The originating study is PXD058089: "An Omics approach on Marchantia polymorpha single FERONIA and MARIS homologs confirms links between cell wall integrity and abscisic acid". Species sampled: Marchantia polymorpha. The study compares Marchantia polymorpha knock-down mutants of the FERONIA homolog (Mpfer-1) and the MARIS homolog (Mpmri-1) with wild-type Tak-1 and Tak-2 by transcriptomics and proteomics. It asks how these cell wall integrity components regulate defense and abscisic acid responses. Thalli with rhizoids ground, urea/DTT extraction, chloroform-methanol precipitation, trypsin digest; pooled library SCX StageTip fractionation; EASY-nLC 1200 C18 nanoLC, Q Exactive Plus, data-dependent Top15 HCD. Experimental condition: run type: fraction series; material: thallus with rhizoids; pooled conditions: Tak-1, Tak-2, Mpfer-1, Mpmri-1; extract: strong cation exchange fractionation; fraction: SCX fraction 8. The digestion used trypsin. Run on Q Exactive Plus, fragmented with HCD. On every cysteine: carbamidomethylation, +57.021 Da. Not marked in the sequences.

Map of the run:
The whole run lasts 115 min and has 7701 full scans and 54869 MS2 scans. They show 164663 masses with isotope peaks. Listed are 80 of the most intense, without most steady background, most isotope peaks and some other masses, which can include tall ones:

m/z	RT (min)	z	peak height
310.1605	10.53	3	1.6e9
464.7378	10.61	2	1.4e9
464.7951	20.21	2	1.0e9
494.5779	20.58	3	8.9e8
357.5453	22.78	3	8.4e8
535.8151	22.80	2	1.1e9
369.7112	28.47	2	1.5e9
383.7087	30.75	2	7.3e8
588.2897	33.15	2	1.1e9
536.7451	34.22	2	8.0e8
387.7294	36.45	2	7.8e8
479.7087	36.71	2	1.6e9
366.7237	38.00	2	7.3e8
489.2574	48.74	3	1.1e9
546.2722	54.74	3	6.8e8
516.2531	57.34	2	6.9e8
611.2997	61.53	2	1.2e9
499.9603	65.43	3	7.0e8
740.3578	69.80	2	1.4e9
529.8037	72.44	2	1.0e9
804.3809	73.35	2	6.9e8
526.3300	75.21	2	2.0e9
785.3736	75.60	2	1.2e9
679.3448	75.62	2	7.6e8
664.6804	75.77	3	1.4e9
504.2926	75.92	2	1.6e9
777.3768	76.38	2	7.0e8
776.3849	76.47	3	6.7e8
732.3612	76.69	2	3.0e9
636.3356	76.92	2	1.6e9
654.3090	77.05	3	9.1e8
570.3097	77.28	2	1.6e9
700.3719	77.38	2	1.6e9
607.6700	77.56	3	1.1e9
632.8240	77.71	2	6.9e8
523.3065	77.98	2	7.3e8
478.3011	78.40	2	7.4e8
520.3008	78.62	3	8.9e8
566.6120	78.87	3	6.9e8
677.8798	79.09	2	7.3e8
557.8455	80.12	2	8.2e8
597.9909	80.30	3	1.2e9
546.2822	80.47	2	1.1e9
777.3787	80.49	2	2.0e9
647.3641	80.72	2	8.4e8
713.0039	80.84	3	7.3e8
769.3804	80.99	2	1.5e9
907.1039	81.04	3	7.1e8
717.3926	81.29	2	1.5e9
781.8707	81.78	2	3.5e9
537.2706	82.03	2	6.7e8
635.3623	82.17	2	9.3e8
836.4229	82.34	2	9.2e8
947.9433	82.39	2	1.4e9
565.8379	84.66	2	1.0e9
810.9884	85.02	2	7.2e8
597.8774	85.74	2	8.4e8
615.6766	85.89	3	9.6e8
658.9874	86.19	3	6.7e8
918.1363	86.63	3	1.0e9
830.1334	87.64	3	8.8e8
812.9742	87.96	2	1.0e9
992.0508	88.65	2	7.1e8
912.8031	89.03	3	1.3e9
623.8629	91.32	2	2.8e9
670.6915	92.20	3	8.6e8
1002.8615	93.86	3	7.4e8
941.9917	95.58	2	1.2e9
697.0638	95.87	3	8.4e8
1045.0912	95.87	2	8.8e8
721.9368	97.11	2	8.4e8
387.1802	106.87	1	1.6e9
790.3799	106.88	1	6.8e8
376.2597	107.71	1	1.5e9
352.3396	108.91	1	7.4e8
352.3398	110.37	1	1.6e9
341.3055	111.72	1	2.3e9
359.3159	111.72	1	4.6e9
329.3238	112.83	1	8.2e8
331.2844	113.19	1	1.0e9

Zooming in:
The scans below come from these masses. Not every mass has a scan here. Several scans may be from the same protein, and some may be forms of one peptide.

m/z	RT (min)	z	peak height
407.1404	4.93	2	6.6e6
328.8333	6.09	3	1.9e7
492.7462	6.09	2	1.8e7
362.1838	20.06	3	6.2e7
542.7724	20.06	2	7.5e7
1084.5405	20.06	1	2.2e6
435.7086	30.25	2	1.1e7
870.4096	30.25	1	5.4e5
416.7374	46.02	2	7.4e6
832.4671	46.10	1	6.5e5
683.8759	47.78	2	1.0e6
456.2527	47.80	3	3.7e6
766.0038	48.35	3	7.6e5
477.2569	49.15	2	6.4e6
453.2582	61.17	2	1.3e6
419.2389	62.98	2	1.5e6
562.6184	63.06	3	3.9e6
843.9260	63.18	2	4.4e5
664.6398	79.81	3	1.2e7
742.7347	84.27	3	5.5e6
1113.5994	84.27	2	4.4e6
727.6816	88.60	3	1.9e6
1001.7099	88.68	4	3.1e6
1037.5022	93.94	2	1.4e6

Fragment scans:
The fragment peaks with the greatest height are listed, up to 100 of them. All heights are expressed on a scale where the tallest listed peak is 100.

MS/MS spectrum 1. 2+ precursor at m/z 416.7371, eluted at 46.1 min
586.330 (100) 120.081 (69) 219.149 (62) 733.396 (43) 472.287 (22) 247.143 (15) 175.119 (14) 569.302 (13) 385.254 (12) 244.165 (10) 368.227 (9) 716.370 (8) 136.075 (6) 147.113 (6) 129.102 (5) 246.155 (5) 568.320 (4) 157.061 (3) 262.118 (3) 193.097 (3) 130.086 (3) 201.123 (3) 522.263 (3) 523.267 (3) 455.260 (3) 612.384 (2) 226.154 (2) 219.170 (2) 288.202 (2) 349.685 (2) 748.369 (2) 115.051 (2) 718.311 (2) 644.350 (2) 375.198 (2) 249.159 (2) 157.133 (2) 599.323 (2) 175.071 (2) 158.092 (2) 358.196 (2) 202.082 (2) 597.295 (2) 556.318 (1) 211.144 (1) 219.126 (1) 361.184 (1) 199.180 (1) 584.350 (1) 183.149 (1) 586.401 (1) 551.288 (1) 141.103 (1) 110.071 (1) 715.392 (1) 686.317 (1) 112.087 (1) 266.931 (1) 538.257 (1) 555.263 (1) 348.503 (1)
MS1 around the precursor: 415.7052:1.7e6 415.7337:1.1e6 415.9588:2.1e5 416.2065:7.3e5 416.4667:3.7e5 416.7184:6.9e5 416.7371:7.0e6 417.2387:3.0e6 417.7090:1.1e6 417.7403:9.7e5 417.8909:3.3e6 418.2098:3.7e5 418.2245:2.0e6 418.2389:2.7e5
Fragment ions: 175.119 y_1 | 288.202 y_2 | 385.254 y_3 | 472.287 y_4 | 586.330 y_5 | 733.396 y_6 | 247.143 b_2 | 361.184 b_3 | 158.092 y_1-NH3 | 368.227 y_3-NH3 | 455.260 y_4-NH3 | 568.320 y_5-H2O | 569.302 y_5-NH3 | 715.392 y_6-H2O | 716.370 y_6-NH3 | 358.196 y_6-H2O++ | 219.149 a_2 | 183.149 int. PL-CO | 202.082 int. NS | 211.144 int. PL | 262.118 int. FN | 112.087 immonium R-NH3 | 120.081 immonium F
Proposed sequence: VFNSPLR (99%)
Protein: Dirigent protein (MARPO_0072s0041, A0A2R6WN70)

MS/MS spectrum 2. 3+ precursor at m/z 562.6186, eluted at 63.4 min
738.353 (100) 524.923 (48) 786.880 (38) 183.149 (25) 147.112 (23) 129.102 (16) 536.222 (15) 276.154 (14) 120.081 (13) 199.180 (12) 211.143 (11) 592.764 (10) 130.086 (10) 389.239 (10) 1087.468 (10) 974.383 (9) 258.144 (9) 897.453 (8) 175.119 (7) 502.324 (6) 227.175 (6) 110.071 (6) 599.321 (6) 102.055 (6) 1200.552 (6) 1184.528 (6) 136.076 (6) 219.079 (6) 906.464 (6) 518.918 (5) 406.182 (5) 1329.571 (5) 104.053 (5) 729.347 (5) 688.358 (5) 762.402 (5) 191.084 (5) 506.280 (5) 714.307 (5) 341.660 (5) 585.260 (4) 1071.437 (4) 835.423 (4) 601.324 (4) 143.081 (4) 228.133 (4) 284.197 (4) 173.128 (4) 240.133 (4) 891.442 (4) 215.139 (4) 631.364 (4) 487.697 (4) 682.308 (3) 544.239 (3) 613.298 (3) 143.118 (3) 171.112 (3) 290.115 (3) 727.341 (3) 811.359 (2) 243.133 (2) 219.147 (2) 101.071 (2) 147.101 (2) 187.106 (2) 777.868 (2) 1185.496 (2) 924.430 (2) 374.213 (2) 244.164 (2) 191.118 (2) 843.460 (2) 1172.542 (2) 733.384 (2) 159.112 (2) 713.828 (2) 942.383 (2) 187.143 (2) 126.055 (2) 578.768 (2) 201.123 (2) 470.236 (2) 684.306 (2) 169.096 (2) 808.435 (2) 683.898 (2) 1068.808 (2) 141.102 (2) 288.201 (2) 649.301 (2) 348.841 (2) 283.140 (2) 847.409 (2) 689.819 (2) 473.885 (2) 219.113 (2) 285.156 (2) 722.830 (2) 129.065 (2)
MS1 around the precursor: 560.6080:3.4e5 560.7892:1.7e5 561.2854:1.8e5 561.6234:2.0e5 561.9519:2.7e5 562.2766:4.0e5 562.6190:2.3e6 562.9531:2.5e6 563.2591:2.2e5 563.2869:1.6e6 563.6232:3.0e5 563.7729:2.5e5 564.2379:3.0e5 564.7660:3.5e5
Fragment ions: 147.112 y_1 | 276.154 y_2 | 389.239 y_3 | 502.324 y_4 | 631.364 y_5 | 762.402 y_6 | 891.442 y_7 | 689.819 y_11++ | 738.353 y_12++ | 786.880 y_13++ | 524.923 y_13+++ | 211.143 b_2 | 924.430 b_8 | 1184.528 b_10 | 592.764 b_10++ | 649.301 b_11++ | 129.102 y_1-H2O | 130.086 y_1-NH3 | 258.144 y_2-H2O | 729.347 y_12-H2O++ | 777.868 y_13-H2O++ | 183.149 a_2 | 199.180 int. IL-CO | 215.139 int. EI-CO | 227.175 int. IL | 243.133 int. EI | 470.236 int. PRSE | 585.260 int. PRSED | 682.308 int. PPRSED | 714.307 int. PRSEDE | 102.055 immonium E | 104.053 immonium M
Proposed sequence: LPPRSEDEMEILEK (99%)
Protein: 2Fe-2S ferredoxin-type domain-containing protein (AXG93_2189s1160, A0A176WT78)

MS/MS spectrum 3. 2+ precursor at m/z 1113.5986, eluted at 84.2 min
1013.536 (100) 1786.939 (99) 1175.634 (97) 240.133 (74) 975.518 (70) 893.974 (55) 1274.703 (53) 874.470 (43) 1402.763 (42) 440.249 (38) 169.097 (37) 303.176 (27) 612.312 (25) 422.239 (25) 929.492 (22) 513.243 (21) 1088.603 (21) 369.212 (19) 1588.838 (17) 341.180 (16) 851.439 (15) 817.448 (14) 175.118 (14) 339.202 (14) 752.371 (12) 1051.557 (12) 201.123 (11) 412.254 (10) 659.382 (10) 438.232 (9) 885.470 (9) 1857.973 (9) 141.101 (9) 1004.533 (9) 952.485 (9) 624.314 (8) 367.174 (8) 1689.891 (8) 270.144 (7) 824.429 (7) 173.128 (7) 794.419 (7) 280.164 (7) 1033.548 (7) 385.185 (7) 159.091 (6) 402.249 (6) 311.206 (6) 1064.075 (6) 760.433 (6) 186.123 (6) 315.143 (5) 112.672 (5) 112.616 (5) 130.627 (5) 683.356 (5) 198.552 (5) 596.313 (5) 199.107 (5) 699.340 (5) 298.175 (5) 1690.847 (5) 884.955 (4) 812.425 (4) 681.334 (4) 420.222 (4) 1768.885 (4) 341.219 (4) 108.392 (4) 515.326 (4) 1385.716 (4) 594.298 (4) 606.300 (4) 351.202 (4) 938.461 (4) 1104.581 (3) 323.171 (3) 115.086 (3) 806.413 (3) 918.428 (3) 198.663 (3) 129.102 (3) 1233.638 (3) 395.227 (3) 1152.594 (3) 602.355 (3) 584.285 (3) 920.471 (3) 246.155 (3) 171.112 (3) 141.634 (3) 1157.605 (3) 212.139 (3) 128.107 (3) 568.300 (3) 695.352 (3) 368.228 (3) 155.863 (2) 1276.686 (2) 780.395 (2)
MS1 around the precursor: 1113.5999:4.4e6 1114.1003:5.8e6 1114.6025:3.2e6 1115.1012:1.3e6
Fragment ions: 175.118 y_1 | 246.155 y_2 | 303.176 y_3 | 515.326 y_5 | 602.355 y_6 | 659.382 y_7 | 760.433 y_8 | 817.448 y_9 | 874.470 y_10 | 975.518 y_11 | 1088.603 y_12 | 1175.634 y_13 | 1274.703 y_14 | 1402.763 y_15 | 1588.838 y_16 | 1689.891 y_17 | 1786.939 y_18 | 893.974 y_18++ | 1857.973 y_19 | 929.492 y_19++ | 1013.536 y_21++ | 201.123 b_2 | 298.175 b_3 | 369.212 b_4 | 440.249 b_5 | 824.429 b_8 | 952.485 b_9 | 1051.557 b_10 | 1004.533 y_21-H2O++ | 280.164 b_3-H2O | 351.202 b_4-H2O | 422.239 b_5-H2O | 806.413 b_8-H2O | 1033.548 b_10-H2O | 173.128 a_2 | 341.219 a_4 | 412.254 a_5 | 1104.581 precursor-H2O++ | 141.101 int. PA-CO | 169.097 int. PA | 171.112 int. TP-CO | 199.107 int. TP | 240.133 int. PAA | 270.144 int. TPA | 315.143 int. WQ | 341.180 int. TPAA | 367.174 int. PTW-H2O | 385.185 int. PTW | 438.232 int. PAAPT | 513.243 int. PTWQ | 612.312 int. PTWQV | 624.314 int. PAAPTW | 699.340 int. PTWQVS | 159.091 immonium W
Proposed sequence: VTPAAPTWQVSITGGTGSLVGAR (99%)
Protein: Dirigent protein (MARPO_0072s0041, A0A2R6WN70)

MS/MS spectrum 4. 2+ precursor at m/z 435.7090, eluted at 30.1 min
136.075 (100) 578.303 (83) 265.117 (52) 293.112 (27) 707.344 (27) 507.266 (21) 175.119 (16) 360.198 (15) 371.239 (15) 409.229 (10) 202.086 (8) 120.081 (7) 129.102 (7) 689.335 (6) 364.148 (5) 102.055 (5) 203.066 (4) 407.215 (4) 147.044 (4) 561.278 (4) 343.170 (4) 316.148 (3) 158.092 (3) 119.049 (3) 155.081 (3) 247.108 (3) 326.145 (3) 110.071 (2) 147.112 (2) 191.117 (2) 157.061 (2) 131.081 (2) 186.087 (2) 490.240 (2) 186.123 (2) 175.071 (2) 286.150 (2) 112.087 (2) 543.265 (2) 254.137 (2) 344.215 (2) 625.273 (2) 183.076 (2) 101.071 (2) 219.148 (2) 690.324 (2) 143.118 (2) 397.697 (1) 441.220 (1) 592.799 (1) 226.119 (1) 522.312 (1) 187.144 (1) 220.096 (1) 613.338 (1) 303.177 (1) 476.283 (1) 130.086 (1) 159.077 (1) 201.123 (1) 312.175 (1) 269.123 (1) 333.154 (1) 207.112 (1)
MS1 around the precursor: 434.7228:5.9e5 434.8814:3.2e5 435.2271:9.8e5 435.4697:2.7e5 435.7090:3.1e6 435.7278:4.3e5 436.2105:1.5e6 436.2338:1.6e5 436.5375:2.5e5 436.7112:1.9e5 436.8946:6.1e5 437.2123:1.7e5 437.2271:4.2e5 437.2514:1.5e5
Fragment ions: 175.119 y_1 | 303.177 y_2 | 360.198 y_3 | 507.266 y_4 | 254.137 y_4++ | 578.303 y_5 | 707.344 y_6 | 293.112 b_2 | 364.148 b_3 | 158.092 y_1-NH3 | 286.150 y_2-NH3 | 343.170 y_3-NH3 | 490.240 y_4-NH3 | 561.278 y_5-NH3 | 689.335 y_6-H2O | 690.324 y_6-NH3 | 265.117 a_2 | 186.087 int. GQ | 333.154 int. FGQ | 101.071 immonium Q | 102.055 immonium E | 112.087 immonium R-NH3 | 120.081 immonium F | 136.075 immonium Y
Proposed sequence: YEAFGQR (99%)
Protein: Coenzyme Q-binding protein COQ10 START domain-containing protein (Mp_4g01280, A0AAF6B547)

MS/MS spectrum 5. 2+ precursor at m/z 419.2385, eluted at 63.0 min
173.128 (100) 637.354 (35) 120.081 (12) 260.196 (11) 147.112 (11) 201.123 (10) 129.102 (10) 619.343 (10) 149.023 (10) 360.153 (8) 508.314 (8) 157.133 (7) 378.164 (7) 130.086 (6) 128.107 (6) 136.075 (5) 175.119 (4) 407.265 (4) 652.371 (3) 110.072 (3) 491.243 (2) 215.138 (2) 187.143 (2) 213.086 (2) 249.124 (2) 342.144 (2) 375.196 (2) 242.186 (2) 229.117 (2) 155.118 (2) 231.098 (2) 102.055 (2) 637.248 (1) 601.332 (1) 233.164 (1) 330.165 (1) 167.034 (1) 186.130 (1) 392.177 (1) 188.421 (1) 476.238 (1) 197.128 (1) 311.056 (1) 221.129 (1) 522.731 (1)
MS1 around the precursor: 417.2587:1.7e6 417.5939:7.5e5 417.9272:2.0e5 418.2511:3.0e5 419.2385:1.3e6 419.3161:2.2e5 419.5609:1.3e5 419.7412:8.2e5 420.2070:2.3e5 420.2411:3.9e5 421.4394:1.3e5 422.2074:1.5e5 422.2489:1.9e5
Fragment ions: 147.112 y_1 | 260.196 y_2 | 407.265 y_3 | 508.314 y_4 | 637.354 y_5 | 201.123 b_2 | 330.165 b_3 | 129.102 y_1-H2O | 130.086 y_1-NH3 | 242.186 y_2-H2O | 619.343 y_5-H2O | 173.128 a_2 | 213.086 int. ET-H2O | 221.129 int. TF-CO | 231.098 int. ET | 249.124 int. TF | 360.153 int. ETF-H2O | 378.164 int. ETF | 102.055 immonium E | 120.081 immonium F
Proposed sequence: SIETFLK (98%)
Protein: Protein root UVB sensitive 1, chloroplastic (AXG93_2587s1460, A0A176WS49)

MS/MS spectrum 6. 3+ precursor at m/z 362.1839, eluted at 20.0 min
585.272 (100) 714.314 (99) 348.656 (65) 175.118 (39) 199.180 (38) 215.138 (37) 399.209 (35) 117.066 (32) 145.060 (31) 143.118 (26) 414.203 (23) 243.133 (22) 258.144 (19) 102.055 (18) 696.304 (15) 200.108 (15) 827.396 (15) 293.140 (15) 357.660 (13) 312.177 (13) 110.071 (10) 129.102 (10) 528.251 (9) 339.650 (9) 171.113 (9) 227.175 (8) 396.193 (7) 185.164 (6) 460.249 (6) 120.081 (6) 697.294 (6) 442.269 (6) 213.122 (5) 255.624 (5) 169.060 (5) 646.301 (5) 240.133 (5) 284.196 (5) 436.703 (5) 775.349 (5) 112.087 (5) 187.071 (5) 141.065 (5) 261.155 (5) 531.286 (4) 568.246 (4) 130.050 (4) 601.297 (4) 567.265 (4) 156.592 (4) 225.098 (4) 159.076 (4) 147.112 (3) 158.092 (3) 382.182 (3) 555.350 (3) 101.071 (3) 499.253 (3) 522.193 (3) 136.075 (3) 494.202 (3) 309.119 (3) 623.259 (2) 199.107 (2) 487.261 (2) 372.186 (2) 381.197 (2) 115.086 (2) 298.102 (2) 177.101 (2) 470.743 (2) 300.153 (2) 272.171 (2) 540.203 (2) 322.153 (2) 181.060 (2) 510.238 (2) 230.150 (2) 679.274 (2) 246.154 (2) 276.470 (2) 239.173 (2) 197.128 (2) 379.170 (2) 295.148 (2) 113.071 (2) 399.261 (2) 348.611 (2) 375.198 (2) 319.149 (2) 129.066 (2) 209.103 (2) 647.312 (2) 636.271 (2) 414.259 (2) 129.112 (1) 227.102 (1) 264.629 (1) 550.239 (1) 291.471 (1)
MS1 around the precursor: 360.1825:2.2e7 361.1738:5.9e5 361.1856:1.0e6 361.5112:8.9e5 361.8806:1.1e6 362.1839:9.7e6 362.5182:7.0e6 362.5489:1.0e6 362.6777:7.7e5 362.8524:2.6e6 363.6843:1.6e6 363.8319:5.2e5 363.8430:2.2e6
Fragment ions: 175.118 y_1 | 312.177 y_2 | 156.592 y_2++ | 399.209 y_3 | 200.108 y_3++ | 528.251 y_4 | 264.629 y_4++ | 585.272 y_5 | 293.140 y_5++ | 714.314 y_6 | 357.660 y_6++ | 827.396 y_7 | 414.203 y_7++ | 276.470 y_7+++ | 470.743 y_8++ | 499.253 y_9++ | 145.060 b_2 | 258.144 b_3 | 158.092 y_1-NH3 | 295.148 y_2-NH3 | 381.197 y_3-H2O | 382.182 y_3-NH3 | 510.238 y_4-H2O | 255.624 y_4-H2O++ | 567.265 y_5-H2O | 568.246 y_5-NH3 | 696.304 y_6-H2O | 697.294 y_6-NH3 | 348.656 y_6-H2O++ | 240.133 b_3-H2O | 117.066 a_2 | 230.150 a_3 | 143.118 int. GL-CO | 159.076 int. EG-CO | 169.060 int. EG-H2O | 171.113 int. GL | 187.071 int. EG | 199.180 int. LI-CO | 215.138 int. IE-CO | 225.098 int. SH | 227.175 int. LI | 243.133 int. IE | 284.196 int. GLI | 300.153 int. IEG | 102.055 immonium E | 110.071 immonium H | 112.087 immonium R-NH3 | 129.112 immonium R
Proposed sequence: SGLIEGESHR (99%)
Protein: 2Fe-2S ferredoxin-type domain-containing protein (AXG93_2189s1160, A0A176WT78)

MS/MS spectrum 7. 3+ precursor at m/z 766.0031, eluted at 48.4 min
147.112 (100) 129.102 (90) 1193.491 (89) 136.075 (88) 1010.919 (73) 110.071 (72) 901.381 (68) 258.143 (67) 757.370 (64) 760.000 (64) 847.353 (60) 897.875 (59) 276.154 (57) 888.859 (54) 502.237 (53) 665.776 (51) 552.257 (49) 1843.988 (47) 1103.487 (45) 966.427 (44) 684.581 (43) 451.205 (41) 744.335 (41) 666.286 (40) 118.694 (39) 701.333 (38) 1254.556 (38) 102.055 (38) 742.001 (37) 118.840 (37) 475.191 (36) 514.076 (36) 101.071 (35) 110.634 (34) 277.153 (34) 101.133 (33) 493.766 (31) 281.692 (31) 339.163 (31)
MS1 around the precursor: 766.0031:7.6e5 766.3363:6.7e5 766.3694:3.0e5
Fragment ions: 147.112 y_1 | 276.154 y_2 | 502.237 y_4 | 966.427 y_8 | 1103.487 y_9 | 552.257 y_9++ | 901.381 b_8 | 451.205 b_8++ | 1193.491 b_10 | 665.776 b_11++ | 847.353 b_14++ | 897.875 b_15++ | 1010.919 b_17++ | 129.102 y_1-H2O | 258.143 y_2-H2O | 888.859 b_15-H2O++ | 760.000 precursor-H2O+++ | 101.071 immonium Q | 102.055 immonium E | 110.071 immonium H | 136.075 immonium Y
Proposed sequence: RSEEEAQAYEHSFETPEEK (90%)
Protein: Protein root UVB sensitive 1, chloroplastic (AXG93_2587s1460, A0A176WS49)

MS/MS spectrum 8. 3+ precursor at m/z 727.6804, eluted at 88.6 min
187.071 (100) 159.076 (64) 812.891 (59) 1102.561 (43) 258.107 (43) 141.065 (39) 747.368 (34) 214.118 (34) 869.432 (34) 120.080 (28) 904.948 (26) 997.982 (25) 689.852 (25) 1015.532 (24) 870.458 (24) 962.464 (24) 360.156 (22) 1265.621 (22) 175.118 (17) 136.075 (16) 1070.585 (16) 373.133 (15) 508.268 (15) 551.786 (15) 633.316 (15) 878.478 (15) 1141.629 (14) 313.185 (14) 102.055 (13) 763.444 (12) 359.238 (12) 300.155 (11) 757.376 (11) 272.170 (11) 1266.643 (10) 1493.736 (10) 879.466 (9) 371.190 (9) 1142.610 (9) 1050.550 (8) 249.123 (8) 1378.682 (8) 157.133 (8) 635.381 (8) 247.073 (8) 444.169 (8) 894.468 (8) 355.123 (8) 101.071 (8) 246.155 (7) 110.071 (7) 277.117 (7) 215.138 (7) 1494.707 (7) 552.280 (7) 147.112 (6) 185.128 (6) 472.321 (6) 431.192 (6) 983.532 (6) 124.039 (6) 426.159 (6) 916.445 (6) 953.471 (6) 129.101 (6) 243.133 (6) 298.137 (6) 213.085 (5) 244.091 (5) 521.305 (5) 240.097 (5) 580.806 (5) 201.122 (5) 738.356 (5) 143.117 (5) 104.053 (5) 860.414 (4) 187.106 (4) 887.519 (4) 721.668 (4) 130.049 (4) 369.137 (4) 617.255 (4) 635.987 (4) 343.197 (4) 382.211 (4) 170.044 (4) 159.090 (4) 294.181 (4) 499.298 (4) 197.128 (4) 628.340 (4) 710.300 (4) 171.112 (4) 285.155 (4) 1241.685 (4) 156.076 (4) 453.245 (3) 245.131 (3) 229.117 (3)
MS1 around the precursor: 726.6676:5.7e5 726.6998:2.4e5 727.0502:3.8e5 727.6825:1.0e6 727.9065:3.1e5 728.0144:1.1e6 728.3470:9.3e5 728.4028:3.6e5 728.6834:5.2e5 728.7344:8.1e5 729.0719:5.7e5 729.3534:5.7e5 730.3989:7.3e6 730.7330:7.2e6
Fragment ions: 175.118 y_1 | 246.155 y_2 | 359.238 y_3 | 472.321 y_4 | 635.381 y_5 | 763.444 y_6 | 878.478 y_7 | 1015.532 y_8 | 508.268 y_8++ | 1102.561 y_9 | 551.786 y_9++ | 1265.621 y_10 | 633.316 y_10++ | 689.852 y_11++ | 1493.736 y_12 | 747.368 y_12++ | 812.891 y_13++ | 869.432 y_14++ | 904.948 y_15++ | 962.464 y_16++ | 997.982 y_17++ | 187.071 b_2 | 258.107 b_3 | 373.133 b_4 | 444.169 b_5 | 240.097 b_3-H2O | 355.123 b_4-H2O | 426.159 b_5-H2O | 159.076 a_2 | 721.668 precursor-H2O+++ | 157.133 int. AL-CO | 185.128 int. AL | 201.122 int. DL-CO | 229.117 int. DL | 244.091 int. DQ | 245.131 int. LM | 247.073 int. MD | 300.155 int. DAL | 360.156 int. LMD | 371.190 int. ADAL | 431.192 int. DALM | 101.071 immonium Q | 102.055 immonium E | 104.053 immonium M | 110.071 immonium H | 136.075 immonium Y
Proposed sequence: GEADALMDLYSHDQYLLAR (99%)
Protein: Protein root UVB sensitive 1, chloroplastic (AXG93_2587s1460, A0A176WS49)

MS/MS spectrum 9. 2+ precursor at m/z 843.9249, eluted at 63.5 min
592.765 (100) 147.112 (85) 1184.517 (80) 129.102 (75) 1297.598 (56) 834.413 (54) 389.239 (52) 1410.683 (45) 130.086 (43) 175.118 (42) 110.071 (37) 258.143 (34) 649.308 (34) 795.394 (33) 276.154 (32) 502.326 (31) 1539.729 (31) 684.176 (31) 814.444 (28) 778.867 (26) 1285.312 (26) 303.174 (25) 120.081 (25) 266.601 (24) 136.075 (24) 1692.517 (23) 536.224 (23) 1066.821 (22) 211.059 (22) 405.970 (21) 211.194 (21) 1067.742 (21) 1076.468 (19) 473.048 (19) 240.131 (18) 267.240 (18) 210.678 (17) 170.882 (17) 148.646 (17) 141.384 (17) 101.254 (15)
Fragment ions: 147.112 y_1 | 276.154 y_2 | 389.239 y_3 | 502.326 y_4 | 795.394 b_7 | 1184.517 b_10 | 592.765 b_10++ | 1297.598 b_11 | 649.308 b_11++ | 1410.683 b_12 | 1539.729 b_13 | 129.102 y_1-H2O | 130.086 y_1-NH3 | 258.143 y_2-H2O | 834.413 precursor-H2O++
Proposed sequence: LPPRSEDEMEILEK via the M+1 peak (90%)
Protein: 2Fe-2S ferredoxin-type domain-containing protein (AXG93_2189s1160, A0A176WT78)

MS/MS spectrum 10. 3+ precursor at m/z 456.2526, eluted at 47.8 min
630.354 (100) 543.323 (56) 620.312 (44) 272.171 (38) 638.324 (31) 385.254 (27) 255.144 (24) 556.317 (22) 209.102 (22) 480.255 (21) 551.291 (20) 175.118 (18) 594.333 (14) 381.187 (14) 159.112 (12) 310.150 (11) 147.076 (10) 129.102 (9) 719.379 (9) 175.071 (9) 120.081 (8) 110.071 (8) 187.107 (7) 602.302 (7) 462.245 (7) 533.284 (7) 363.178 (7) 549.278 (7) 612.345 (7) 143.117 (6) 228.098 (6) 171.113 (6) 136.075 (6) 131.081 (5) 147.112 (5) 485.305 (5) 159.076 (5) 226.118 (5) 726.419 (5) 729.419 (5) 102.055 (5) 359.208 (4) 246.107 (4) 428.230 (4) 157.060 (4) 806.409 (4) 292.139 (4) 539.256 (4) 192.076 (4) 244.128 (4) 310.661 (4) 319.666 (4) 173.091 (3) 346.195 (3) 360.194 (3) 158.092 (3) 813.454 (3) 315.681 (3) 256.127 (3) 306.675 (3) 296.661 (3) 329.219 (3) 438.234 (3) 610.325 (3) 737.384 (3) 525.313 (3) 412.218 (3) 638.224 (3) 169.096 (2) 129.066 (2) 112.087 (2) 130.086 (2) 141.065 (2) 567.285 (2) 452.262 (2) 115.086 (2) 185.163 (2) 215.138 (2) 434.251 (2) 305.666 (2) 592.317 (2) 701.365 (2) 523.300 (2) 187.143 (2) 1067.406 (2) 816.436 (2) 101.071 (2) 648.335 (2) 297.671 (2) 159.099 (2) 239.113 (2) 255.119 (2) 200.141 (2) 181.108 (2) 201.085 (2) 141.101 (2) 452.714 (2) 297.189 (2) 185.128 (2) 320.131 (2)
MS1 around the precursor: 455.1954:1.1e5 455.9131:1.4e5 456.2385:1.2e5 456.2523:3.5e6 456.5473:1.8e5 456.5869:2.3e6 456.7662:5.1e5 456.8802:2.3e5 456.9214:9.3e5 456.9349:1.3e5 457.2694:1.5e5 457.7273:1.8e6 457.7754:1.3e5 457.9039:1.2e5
Fragment ions: 175.118 y_1 | 272.171 y_2 | 385.254 y_3 | 543.323 y_5 | 630.354 y_6 | 315.681 y_6++ | 729.419 y_7 | 209.102 b_2 | 310.150 b_3 | 381.187 b_4 | 480.255 b_5 | 551.291 b_6 | 638.324 b_7 | 319.666 b_7++ | 737.384 b_8 | 158.092 y_1-NH3 | 255.144 y_2-NH3 | 525.313 y_5-H2O | 612.345 y_6-H2O | 306.675 y_6-H2O++ | 292.139 b_3-H2O | 363.178 b_4-H2O | 462.245 b_5-H2O | 533.284 b_6-H2O | 620.312 b_7-H2O | 310.661 b_7-H2O++ | 719.379 b_8-H2O | 360.194 b_8-H2O++ | 806.409 b_9-H2O | 181.108 a_2 | 452.262 a_5 | 523.300 a_6 | 610.325 a_7 | 131.081 int. AS-CO | 141.065 int. AS-H2O | 143.117 int. AV-CO | 147.076 int. SS-CO | 157.060 int. SS-H2O | 159.076 int. AS | 159.112 int. SV-CO | 169.096 int. SV-H2O | 171.113 int. AV | 173.091 int. TA | 175.071 int. SS | 185.128 int. AI | 187.107 int. SV | 228.098 int. SSA-H2O | 239.113 int. HT | 246.107 int. SSA | 110.071 immonium H | 112.087 immonium R-NH3
Proposed sequence: AHTAVASVSSAIPR (99%)
Protein: 2Fe-2S ferredoxin-type domain-containing protein (AXG93_2189s1160, A0A176WT78)

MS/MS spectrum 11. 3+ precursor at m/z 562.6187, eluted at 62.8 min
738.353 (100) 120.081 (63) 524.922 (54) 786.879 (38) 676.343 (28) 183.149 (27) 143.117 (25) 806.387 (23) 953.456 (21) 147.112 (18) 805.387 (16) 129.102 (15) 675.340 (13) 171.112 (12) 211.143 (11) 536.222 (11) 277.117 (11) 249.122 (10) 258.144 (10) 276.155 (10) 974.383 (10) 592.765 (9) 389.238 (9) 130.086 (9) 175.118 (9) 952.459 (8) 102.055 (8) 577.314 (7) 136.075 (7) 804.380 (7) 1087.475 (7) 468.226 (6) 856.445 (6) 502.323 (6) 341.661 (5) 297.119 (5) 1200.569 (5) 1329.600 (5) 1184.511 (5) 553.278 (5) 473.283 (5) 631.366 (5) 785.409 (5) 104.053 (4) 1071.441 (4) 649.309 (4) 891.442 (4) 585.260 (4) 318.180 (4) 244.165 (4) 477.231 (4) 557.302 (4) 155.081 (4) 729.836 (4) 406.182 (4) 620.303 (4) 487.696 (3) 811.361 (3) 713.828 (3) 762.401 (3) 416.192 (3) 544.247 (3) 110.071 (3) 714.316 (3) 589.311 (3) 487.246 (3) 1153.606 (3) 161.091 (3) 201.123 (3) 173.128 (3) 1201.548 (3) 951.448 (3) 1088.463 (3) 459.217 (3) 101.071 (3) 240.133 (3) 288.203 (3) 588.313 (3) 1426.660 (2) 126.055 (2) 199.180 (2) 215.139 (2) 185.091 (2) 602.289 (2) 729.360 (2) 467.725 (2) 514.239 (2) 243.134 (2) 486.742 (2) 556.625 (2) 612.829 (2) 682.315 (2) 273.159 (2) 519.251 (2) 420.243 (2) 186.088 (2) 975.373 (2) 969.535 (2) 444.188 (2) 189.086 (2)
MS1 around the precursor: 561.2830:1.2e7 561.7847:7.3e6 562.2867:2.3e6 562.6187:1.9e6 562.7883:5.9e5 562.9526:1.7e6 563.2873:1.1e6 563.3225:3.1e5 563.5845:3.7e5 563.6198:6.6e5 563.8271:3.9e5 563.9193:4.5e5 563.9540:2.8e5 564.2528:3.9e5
Same precursor as scan 2. The peaks in common include that scan's y_3, y_4, y_5, y_6, y_7, y_12++, y_13++ and y_13+++.
Fragment ions: 147.112 y_1 | 276.155 y_2 | 389.238 y_3 | 502.323 y_4 | 631.366 y_5 | 762.401 y_6 | 891.442 y_7 | 738.353 y_12++ | 786.879 y_13++ | 524.922 y_13+++ | 211.143 b_2 | 1184.511 b_10 | 592.765 b_10++ | 649.309 b_11++ | 129.102 y_1-H2O | 130.086 y_1-NH3 | 258.144 y_2-H2O | 729.360 y_12-H2O++ | 729.836 y_12-NH3++ | 183.149 a_2 | 585.260 int. PRSED | 682.315 int. PPRSED | 102.055 immonium E | 104.053 immonium M
Proposed sequence: LPPRSEDEMEILEK (99%)
Protein: 2Fe-2S ferredoxin-type domain-containing protein (AXG93_2189s1160, A0A176WT78)
Further peaks fit a co-eluting peptide: GLFESDNALR (2+, m/z 561.28): 171.112 b_2 | 175.118 y_1 | 288.203 y_2 | 318.180 b_3 | 473.283 y_4 | 675.340 y_6 | 804.380 y_7 | 951.448 y_8

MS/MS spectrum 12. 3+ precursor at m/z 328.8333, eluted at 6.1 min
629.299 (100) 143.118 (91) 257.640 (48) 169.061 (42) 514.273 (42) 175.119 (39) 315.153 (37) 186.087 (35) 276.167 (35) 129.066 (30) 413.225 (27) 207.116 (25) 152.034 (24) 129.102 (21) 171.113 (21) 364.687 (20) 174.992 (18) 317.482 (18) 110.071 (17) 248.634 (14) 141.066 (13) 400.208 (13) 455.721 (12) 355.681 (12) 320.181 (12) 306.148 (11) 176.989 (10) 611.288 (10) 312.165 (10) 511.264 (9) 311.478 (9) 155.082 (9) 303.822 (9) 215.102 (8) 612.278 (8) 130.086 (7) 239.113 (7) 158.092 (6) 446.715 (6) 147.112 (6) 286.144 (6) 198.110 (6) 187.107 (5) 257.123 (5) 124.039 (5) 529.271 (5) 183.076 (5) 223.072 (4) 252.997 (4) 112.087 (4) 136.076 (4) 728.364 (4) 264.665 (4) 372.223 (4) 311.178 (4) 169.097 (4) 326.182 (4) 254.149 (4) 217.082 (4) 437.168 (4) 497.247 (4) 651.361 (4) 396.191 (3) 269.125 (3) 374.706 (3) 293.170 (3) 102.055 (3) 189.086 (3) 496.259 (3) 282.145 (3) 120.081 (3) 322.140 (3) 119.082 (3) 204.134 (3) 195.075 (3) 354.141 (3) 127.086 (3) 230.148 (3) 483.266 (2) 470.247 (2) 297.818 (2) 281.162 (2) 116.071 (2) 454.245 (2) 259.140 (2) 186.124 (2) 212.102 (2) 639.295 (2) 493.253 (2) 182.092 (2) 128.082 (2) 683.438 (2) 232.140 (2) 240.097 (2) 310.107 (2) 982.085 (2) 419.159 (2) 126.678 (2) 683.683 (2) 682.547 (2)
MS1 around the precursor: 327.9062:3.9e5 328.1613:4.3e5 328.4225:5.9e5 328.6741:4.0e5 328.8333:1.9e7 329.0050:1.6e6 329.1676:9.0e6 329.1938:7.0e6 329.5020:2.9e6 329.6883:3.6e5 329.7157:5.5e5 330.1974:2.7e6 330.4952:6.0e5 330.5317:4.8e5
Fragment ions: 175.119 y_1 | 276.167 y_2 | 413.225 y_3 | 207.116 y_3++ | 514.273 y_4 | 257.640 y_4++ | 629.299 y_5 | 315.153 y_5++ | 728.364 y_6 | 364.687 y_6++ | 400.208 y_7++ | 186.087 b_2 | 257.123 b_3 | 259.140 y_2-NH3 | 198.110 y_3-H2O++ | 496.259 y_4-H2O | 497.247 y_4-NH3 | 248.634 y_4-H2O++ | 611.288 y_5-H2O | 612.278 y_5-NH3 | 306.148 y_5-H2O++ | 355.681 y_6-H2O++ | 455.721 y_8-NH3++ | 169.061 b_2-NH3 | 239.113 b_3-H2O | 240.097 b_3-NH3 | 158.092 a_2 | 143.118 int. AV-CO | 171.113 int. AV | 187.107 int. VD-CO | 189.086 int. DT-CO | 215.102 int. VD | 217.082 int. DT | 354.141 int. DTH | 110.071 immonium H | 112.087 immonium R-NH3
Proposed sequence: GQAVDTHTR (99%)
Protein: 2Fe-2S ferredoxin-type domain-containing protein (AXG93_2189s1160, A0A176WT78)

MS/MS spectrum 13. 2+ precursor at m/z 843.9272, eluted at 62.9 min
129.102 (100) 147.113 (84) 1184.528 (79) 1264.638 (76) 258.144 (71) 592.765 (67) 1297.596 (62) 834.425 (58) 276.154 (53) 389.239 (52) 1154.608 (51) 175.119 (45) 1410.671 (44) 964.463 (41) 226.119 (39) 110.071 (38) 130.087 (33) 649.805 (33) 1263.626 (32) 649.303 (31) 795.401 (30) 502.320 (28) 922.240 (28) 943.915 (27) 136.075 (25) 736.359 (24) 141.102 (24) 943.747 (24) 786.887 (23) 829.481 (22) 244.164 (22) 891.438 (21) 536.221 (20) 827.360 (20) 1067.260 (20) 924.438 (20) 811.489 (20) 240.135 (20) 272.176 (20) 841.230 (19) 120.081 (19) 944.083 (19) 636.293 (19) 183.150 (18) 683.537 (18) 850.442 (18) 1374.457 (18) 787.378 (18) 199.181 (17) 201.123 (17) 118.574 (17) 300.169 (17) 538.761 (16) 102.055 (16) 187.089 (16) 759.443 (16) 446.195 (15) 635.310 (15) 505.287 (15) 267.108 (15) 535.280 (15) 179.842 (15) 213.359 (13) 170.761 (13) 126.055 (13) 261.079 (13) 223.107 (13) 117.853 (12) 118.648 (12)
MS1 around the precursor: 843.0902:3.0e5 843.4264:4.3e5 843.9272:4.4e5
Fragment ions: 147.113 y_1 | 276.154 y_2 | 389.239 y_3 | 502.320 y_4 | 891.438 y_7 | 786.887 y_13++ | 795.401 b_7 | 924.438 b_8 | 1184.528 b_10 | 592.765 b_10++ | 1297.596 b_11 | 649.303 b_11++ | 1410.671 b_12 | 129.102 y_1-H2O | 130.087 y_1-NH3 | 258.144 y_2-H2O | 183.150 a_2 | 834.425 precursor-H2O++ | 102.055 immonium E | 649.805 b_11++ isotope
Proposed sequence: LPPRSEDEMEILEK via the M+1 peak (99%)
Protein: 2Fe-2S ferredoxin-type domain-containing protein (AXG93_2189s1160, A0A176WT78)

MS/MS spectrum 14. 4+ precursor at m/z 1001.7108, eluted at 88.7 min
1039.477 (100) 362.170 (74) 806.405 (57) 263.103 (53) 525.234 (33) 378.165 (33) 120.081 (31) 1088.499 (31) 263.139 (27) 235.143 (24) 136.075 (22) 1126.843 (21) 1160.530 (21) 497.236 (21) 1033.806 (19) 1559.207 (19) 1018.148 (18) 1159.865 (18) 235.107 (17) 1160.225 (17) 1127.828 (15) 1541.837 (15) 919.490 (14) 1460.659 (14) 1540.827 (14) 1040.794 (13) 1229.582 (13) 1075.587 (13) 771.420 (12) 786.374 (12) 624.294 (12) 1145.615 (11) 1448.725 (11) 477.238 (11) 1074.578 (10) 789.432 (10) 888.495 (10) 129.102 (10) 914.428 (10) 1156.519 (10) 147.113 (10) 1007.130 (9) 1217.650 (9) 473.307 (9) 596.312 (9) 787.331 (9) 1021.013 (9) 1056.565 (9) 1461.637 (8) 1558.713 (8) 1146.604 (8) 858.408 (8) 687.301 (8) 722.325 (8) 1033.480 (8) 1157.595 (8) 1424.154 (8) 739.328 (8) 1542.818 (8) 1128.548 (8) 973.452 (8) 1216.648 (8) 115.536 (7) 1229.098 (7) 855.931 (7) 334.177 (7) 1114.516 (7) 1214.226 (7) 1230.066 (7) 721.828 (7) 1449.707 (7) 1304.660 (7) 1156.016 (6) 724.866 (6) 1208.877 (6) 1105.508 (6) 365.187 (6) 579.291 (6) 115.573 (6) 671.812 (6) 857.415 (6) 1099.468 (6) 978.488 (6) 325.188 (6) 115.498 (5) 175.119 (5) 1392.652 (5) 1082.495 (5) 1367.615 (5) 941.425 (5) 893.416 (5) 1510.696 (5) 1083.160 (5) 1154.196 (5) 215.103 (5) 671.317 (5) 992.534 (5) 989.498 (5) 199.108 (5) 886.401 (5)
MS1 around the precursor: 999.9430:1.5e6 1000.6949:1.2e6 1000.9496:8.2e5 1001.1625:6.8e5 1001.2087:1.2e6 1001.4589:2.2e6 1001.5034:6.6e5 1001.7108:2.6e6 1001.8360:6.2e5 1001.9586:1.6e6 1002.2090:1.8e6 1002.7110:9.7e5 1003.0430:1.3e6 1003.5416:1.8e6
Fragment ions: no assignments
Proposed sequence: unidentified

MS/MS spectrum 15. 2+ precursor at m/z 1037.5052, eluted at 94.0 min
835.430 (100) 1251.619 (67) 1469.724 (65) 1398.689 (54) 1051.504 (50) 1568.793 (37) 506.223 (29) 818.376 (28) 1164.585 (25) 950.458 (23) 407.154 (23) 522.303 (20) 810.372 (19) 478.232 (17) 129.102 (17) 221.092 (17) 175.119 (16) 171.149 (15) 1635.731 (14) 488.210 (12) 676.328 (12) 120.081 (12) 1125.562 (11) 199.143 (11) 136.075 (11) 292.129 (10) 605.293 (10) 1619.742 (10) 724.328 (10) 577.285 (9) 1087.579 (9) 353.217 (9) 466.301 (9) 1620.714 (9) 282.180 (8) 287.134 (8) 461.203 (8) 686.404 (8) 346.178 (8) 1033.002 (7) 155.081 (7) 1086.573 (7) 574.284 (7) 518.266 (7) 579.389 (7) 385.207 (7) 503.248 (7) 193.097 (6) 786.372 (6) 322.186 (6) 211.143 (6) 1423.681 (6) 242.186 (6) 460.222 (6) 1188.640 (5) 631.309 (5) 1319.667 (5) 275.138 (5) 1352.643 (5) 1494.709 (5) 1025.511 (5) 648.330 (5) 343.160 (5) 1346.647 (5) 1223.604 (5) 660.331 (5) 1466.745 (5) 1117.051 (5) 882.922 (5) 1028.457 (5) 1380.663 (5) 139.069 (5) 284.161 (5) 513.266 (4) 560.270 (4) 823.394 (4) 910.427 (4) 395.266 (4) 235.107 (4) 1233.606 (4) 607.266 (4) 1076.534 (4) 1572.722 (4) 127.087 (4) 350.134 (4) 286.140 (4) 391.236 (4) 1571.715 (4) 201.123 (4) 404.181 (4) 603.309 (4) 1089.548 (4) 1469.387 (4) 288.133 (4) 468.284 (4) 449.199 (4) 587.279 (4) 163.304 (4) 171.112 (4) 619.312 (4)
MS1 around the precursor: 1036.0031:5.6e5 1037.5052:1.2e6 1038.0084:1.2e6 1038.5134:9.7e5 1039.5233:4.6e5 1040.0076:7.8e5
Fragment ions: 175.119 y_1 | 322.186 y_2 | 522.303 y_4 | 835.430 y_7 | 950.458 y_8 | 1051.504 y_9 | 1164.585 y_10 | 1251.619 y_11 | 1398.689 y_12 | 1469.724 y_13 | 1568.793 y_14 | 221.092 b_2 | 292.129 b_3 | 407.154 b_4 | 506.223 b_5 | 605.293 b_6 | 676.328 b_7 | 823.394 b_8 | 910.427 b_9 | 574.284 y_10-NH3++ | 1233.606 y_11-H2O | 488.210 b_5-H2O | 587.279 b_6-H2O | 193.097 a_2 | 478.232 a_5 | 648.330 a_7 | 171.112 int. VA | 171.149 int. VV-CO | 199.143 int. VV | 201.123 int. SL | 235.107 int. YA | 286.140 int. ADV | 350.134 int. YAD | 385.207 int. ADVV | 449.199 int. YADV | 120.081 immonium F | 136.075 immonium Y
Proposed sequence: GYADVVAFSLTDPTDTVFR (99%)
Protein: Dirigent protein (MARPO_0072s0041, A0A2R6WN70)
Further peaks fit a co-eluting peptide: APLAILAAEFDSSTPVETIK (2+, m/z 1037.06): 282.180 b_3 | 353.217 b_4 | 466.301 b_5 | 579.389 b_6 | 686.404 y_6

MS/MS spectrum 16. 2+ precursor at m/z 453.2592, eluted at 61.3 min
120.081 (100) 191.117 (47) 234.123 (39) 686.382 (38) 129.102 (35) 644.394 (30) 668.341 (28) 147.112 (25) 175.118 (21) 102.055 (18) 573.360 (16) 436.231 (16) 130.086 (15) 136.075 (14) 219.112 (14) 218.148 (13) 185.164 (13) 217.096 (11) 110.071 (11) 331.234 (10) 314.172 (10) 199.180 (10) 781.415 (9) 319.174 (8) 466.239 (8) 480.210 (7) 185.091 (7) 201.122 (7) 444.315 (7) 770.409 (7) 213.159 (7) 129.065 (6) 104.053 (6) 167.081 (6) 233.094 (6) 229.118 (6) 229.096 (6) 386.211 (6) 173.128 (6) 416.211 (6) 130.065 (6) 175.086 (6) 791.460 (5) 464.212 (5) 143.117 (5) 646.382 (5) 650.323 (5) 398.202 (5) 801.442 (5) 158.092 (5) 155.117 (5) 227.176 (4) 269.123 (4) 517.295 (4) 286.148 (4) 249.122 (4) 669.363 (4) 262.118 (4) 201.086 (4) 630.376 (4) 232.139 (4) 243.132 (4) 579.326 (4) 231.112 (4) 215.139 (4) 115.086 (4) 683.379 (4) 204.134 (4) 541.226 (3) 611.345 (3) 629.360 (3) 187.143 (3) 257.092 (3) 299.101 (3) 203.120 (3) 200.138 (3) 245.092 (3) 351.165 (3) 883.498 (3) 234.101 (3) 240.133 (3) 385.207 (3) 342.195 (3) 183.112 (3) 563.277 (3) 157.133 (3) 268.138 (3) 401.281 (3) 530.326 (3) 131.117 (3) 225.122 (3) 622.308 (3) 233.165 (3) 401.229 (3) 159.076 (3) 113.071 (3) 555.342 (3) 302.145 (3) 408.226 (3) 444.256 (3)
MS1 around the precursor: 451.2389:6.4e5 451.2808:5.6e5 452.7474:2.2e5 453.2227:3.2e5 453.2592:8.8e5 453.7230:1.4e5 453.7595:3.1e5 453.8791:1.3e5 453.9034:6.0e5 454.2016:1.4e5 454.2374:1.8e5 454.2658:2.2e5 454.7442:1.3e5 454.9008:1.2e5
Fragment ions: 147.112 y_1 | 218.148 y_2 | 331.234 y_3 | 444.315 y_4 | 573.360 y_5 | 644.394 y_6 | 791.460 y_7 | 262.118 b_2 | 129.102 y_1-H2O | 130.086 y_1-NH3 | 200.138 y_2-H2O | 201.122 y_2-NH3 | 555.342 y_5-H2O | 245.092 b_2-NH3 | 234.123 a_2 | 444.256 precursor-H2O++ | 314.172 int. AEI | 102.055 immonium E | 120.081 immonium F
Proposed sequence: NFAEIIAK (99%)
Protein: Protein root UVB sensitive 1, chloroplastic (AXG93_2587s1460, A0A176WS49)

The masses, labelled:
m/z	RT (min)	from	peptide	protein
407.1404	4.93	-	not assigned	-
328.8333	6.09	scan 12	GQAVDTHTR	2Fe-2S ferredoxin-type domain-containing protein (A0A176WT78)
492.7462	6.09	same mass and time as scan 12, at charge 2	GQAVDTHTR	2Fe-2S ferredoxin-type domain-containing protein (A0A176WT78)
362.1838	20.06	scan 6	SGLIEGESHR	2Fe-2S ferredoxin-type domain-containing protein (A0A176WT78)
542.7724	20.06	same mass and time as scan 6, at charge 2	SGLIEGESHR	2Fe-2S ferredoxin-type domain-containing protein (A0A176WT78)
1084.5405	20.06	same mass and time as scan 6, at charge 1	SGLIEGESHR	2Fe-2S ferredoxin-type domain-containing protein (A0A176WT78)
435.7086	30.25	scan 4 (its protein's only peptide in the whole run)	YEAFGQR	Coenzyme Q-binding protein COQ10 START domain-containing protein (A0AAF6B547) (rests on one peptide)
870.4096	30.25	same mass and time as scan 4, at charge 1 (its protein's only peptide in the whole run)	YEAFGQR	Coenzyme Q-binding protein COQ10 START domain-containing protein (A0AAF6B547) (rests on one peptide)
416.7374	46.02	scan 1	VFNSPLR	Dirigent protein (A0A2R6WN70)
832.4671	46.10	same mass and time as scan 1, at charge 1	VFNSPLR	Dirigent protein (A0A2R6WN70)
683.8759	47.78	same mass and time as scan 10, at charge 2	AHTAVASVSSAIPR	2Fe-2S ferredoxin-type domain-containing protein (A0A176WT78)
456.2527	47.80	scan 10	AHTAVASVSSAIPR	2Fe-2S ferredoxin-type domain-containing protein (A0A176WT78)
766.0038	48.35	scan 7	RSEEEAQAYEHSFETPEEK	Protein root UVB sensitive 1, chloroplastic (A0A176WS49)
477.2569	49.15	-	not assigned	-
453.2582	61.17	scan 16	NFAEIIAK	Protein root UVB sensitive 1, chloroplastic (A0A176WS49)
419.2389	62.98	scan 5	SIETFLK	Protein root UVB sensitive 1, chloroplastic (A0A176WS49)
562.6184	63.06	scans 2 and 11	LPPRSEDEMEILEK	2Fe-2S ferredoxin-type domain-containing protein (A0A176WT78)
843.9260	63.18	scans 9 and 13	LPPRSEDEMEILEK via the M+1 peak	2Fe-2S ferredoxin-type domain-containing protein (A0A176WT78)
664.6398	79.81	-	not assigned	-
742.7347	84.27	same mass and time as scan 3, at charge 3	VTPAAPTWQVSITGGTGSLVGAR	Dirigent protein (A0A2R6WN70)
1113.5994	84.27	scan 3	VTPAAPTWQVSITGGTGSLVGAR	Dirigent protein (A0A2R6WN70)
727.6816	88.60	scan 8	GEADALMDLYSHDQYLLAR	Protein root UVB sensitive 1, chloroplastic (A0A176WS49)
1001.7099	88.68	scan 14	not assigned	-
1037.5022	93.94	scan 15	GYADVVAFSLTDPTDTVFR	Dirigent protein (A0A2R6WN70)

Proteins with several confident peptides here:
- Scans 1, 3 and 15: 3 peptides of Dirigent protein (MARPO_0072s0041, A0A2R6WN70). These scans cover residues 70-76 and 127-168 of its 175 residues.
- Scans 2, 6, 9, 10, 11, 12 and 13: 4 peptides of 2Fe-2S ferredoxin-type domain-containing protein (AXG93_2189s1160, A0A176WT78). These scans cover residues 14-27, 67-76, 99-112 and 117-125 of its 171 residues.
- Scans 5, 7, 8 and 16: 4 peptides of Protein root UVB sensitive 1, chloroplastic (AXG93_2587s1460, A0A176WS49). These scans cover residues 352-370, 391-397, 555-562 and 699-717 of its 821 residues.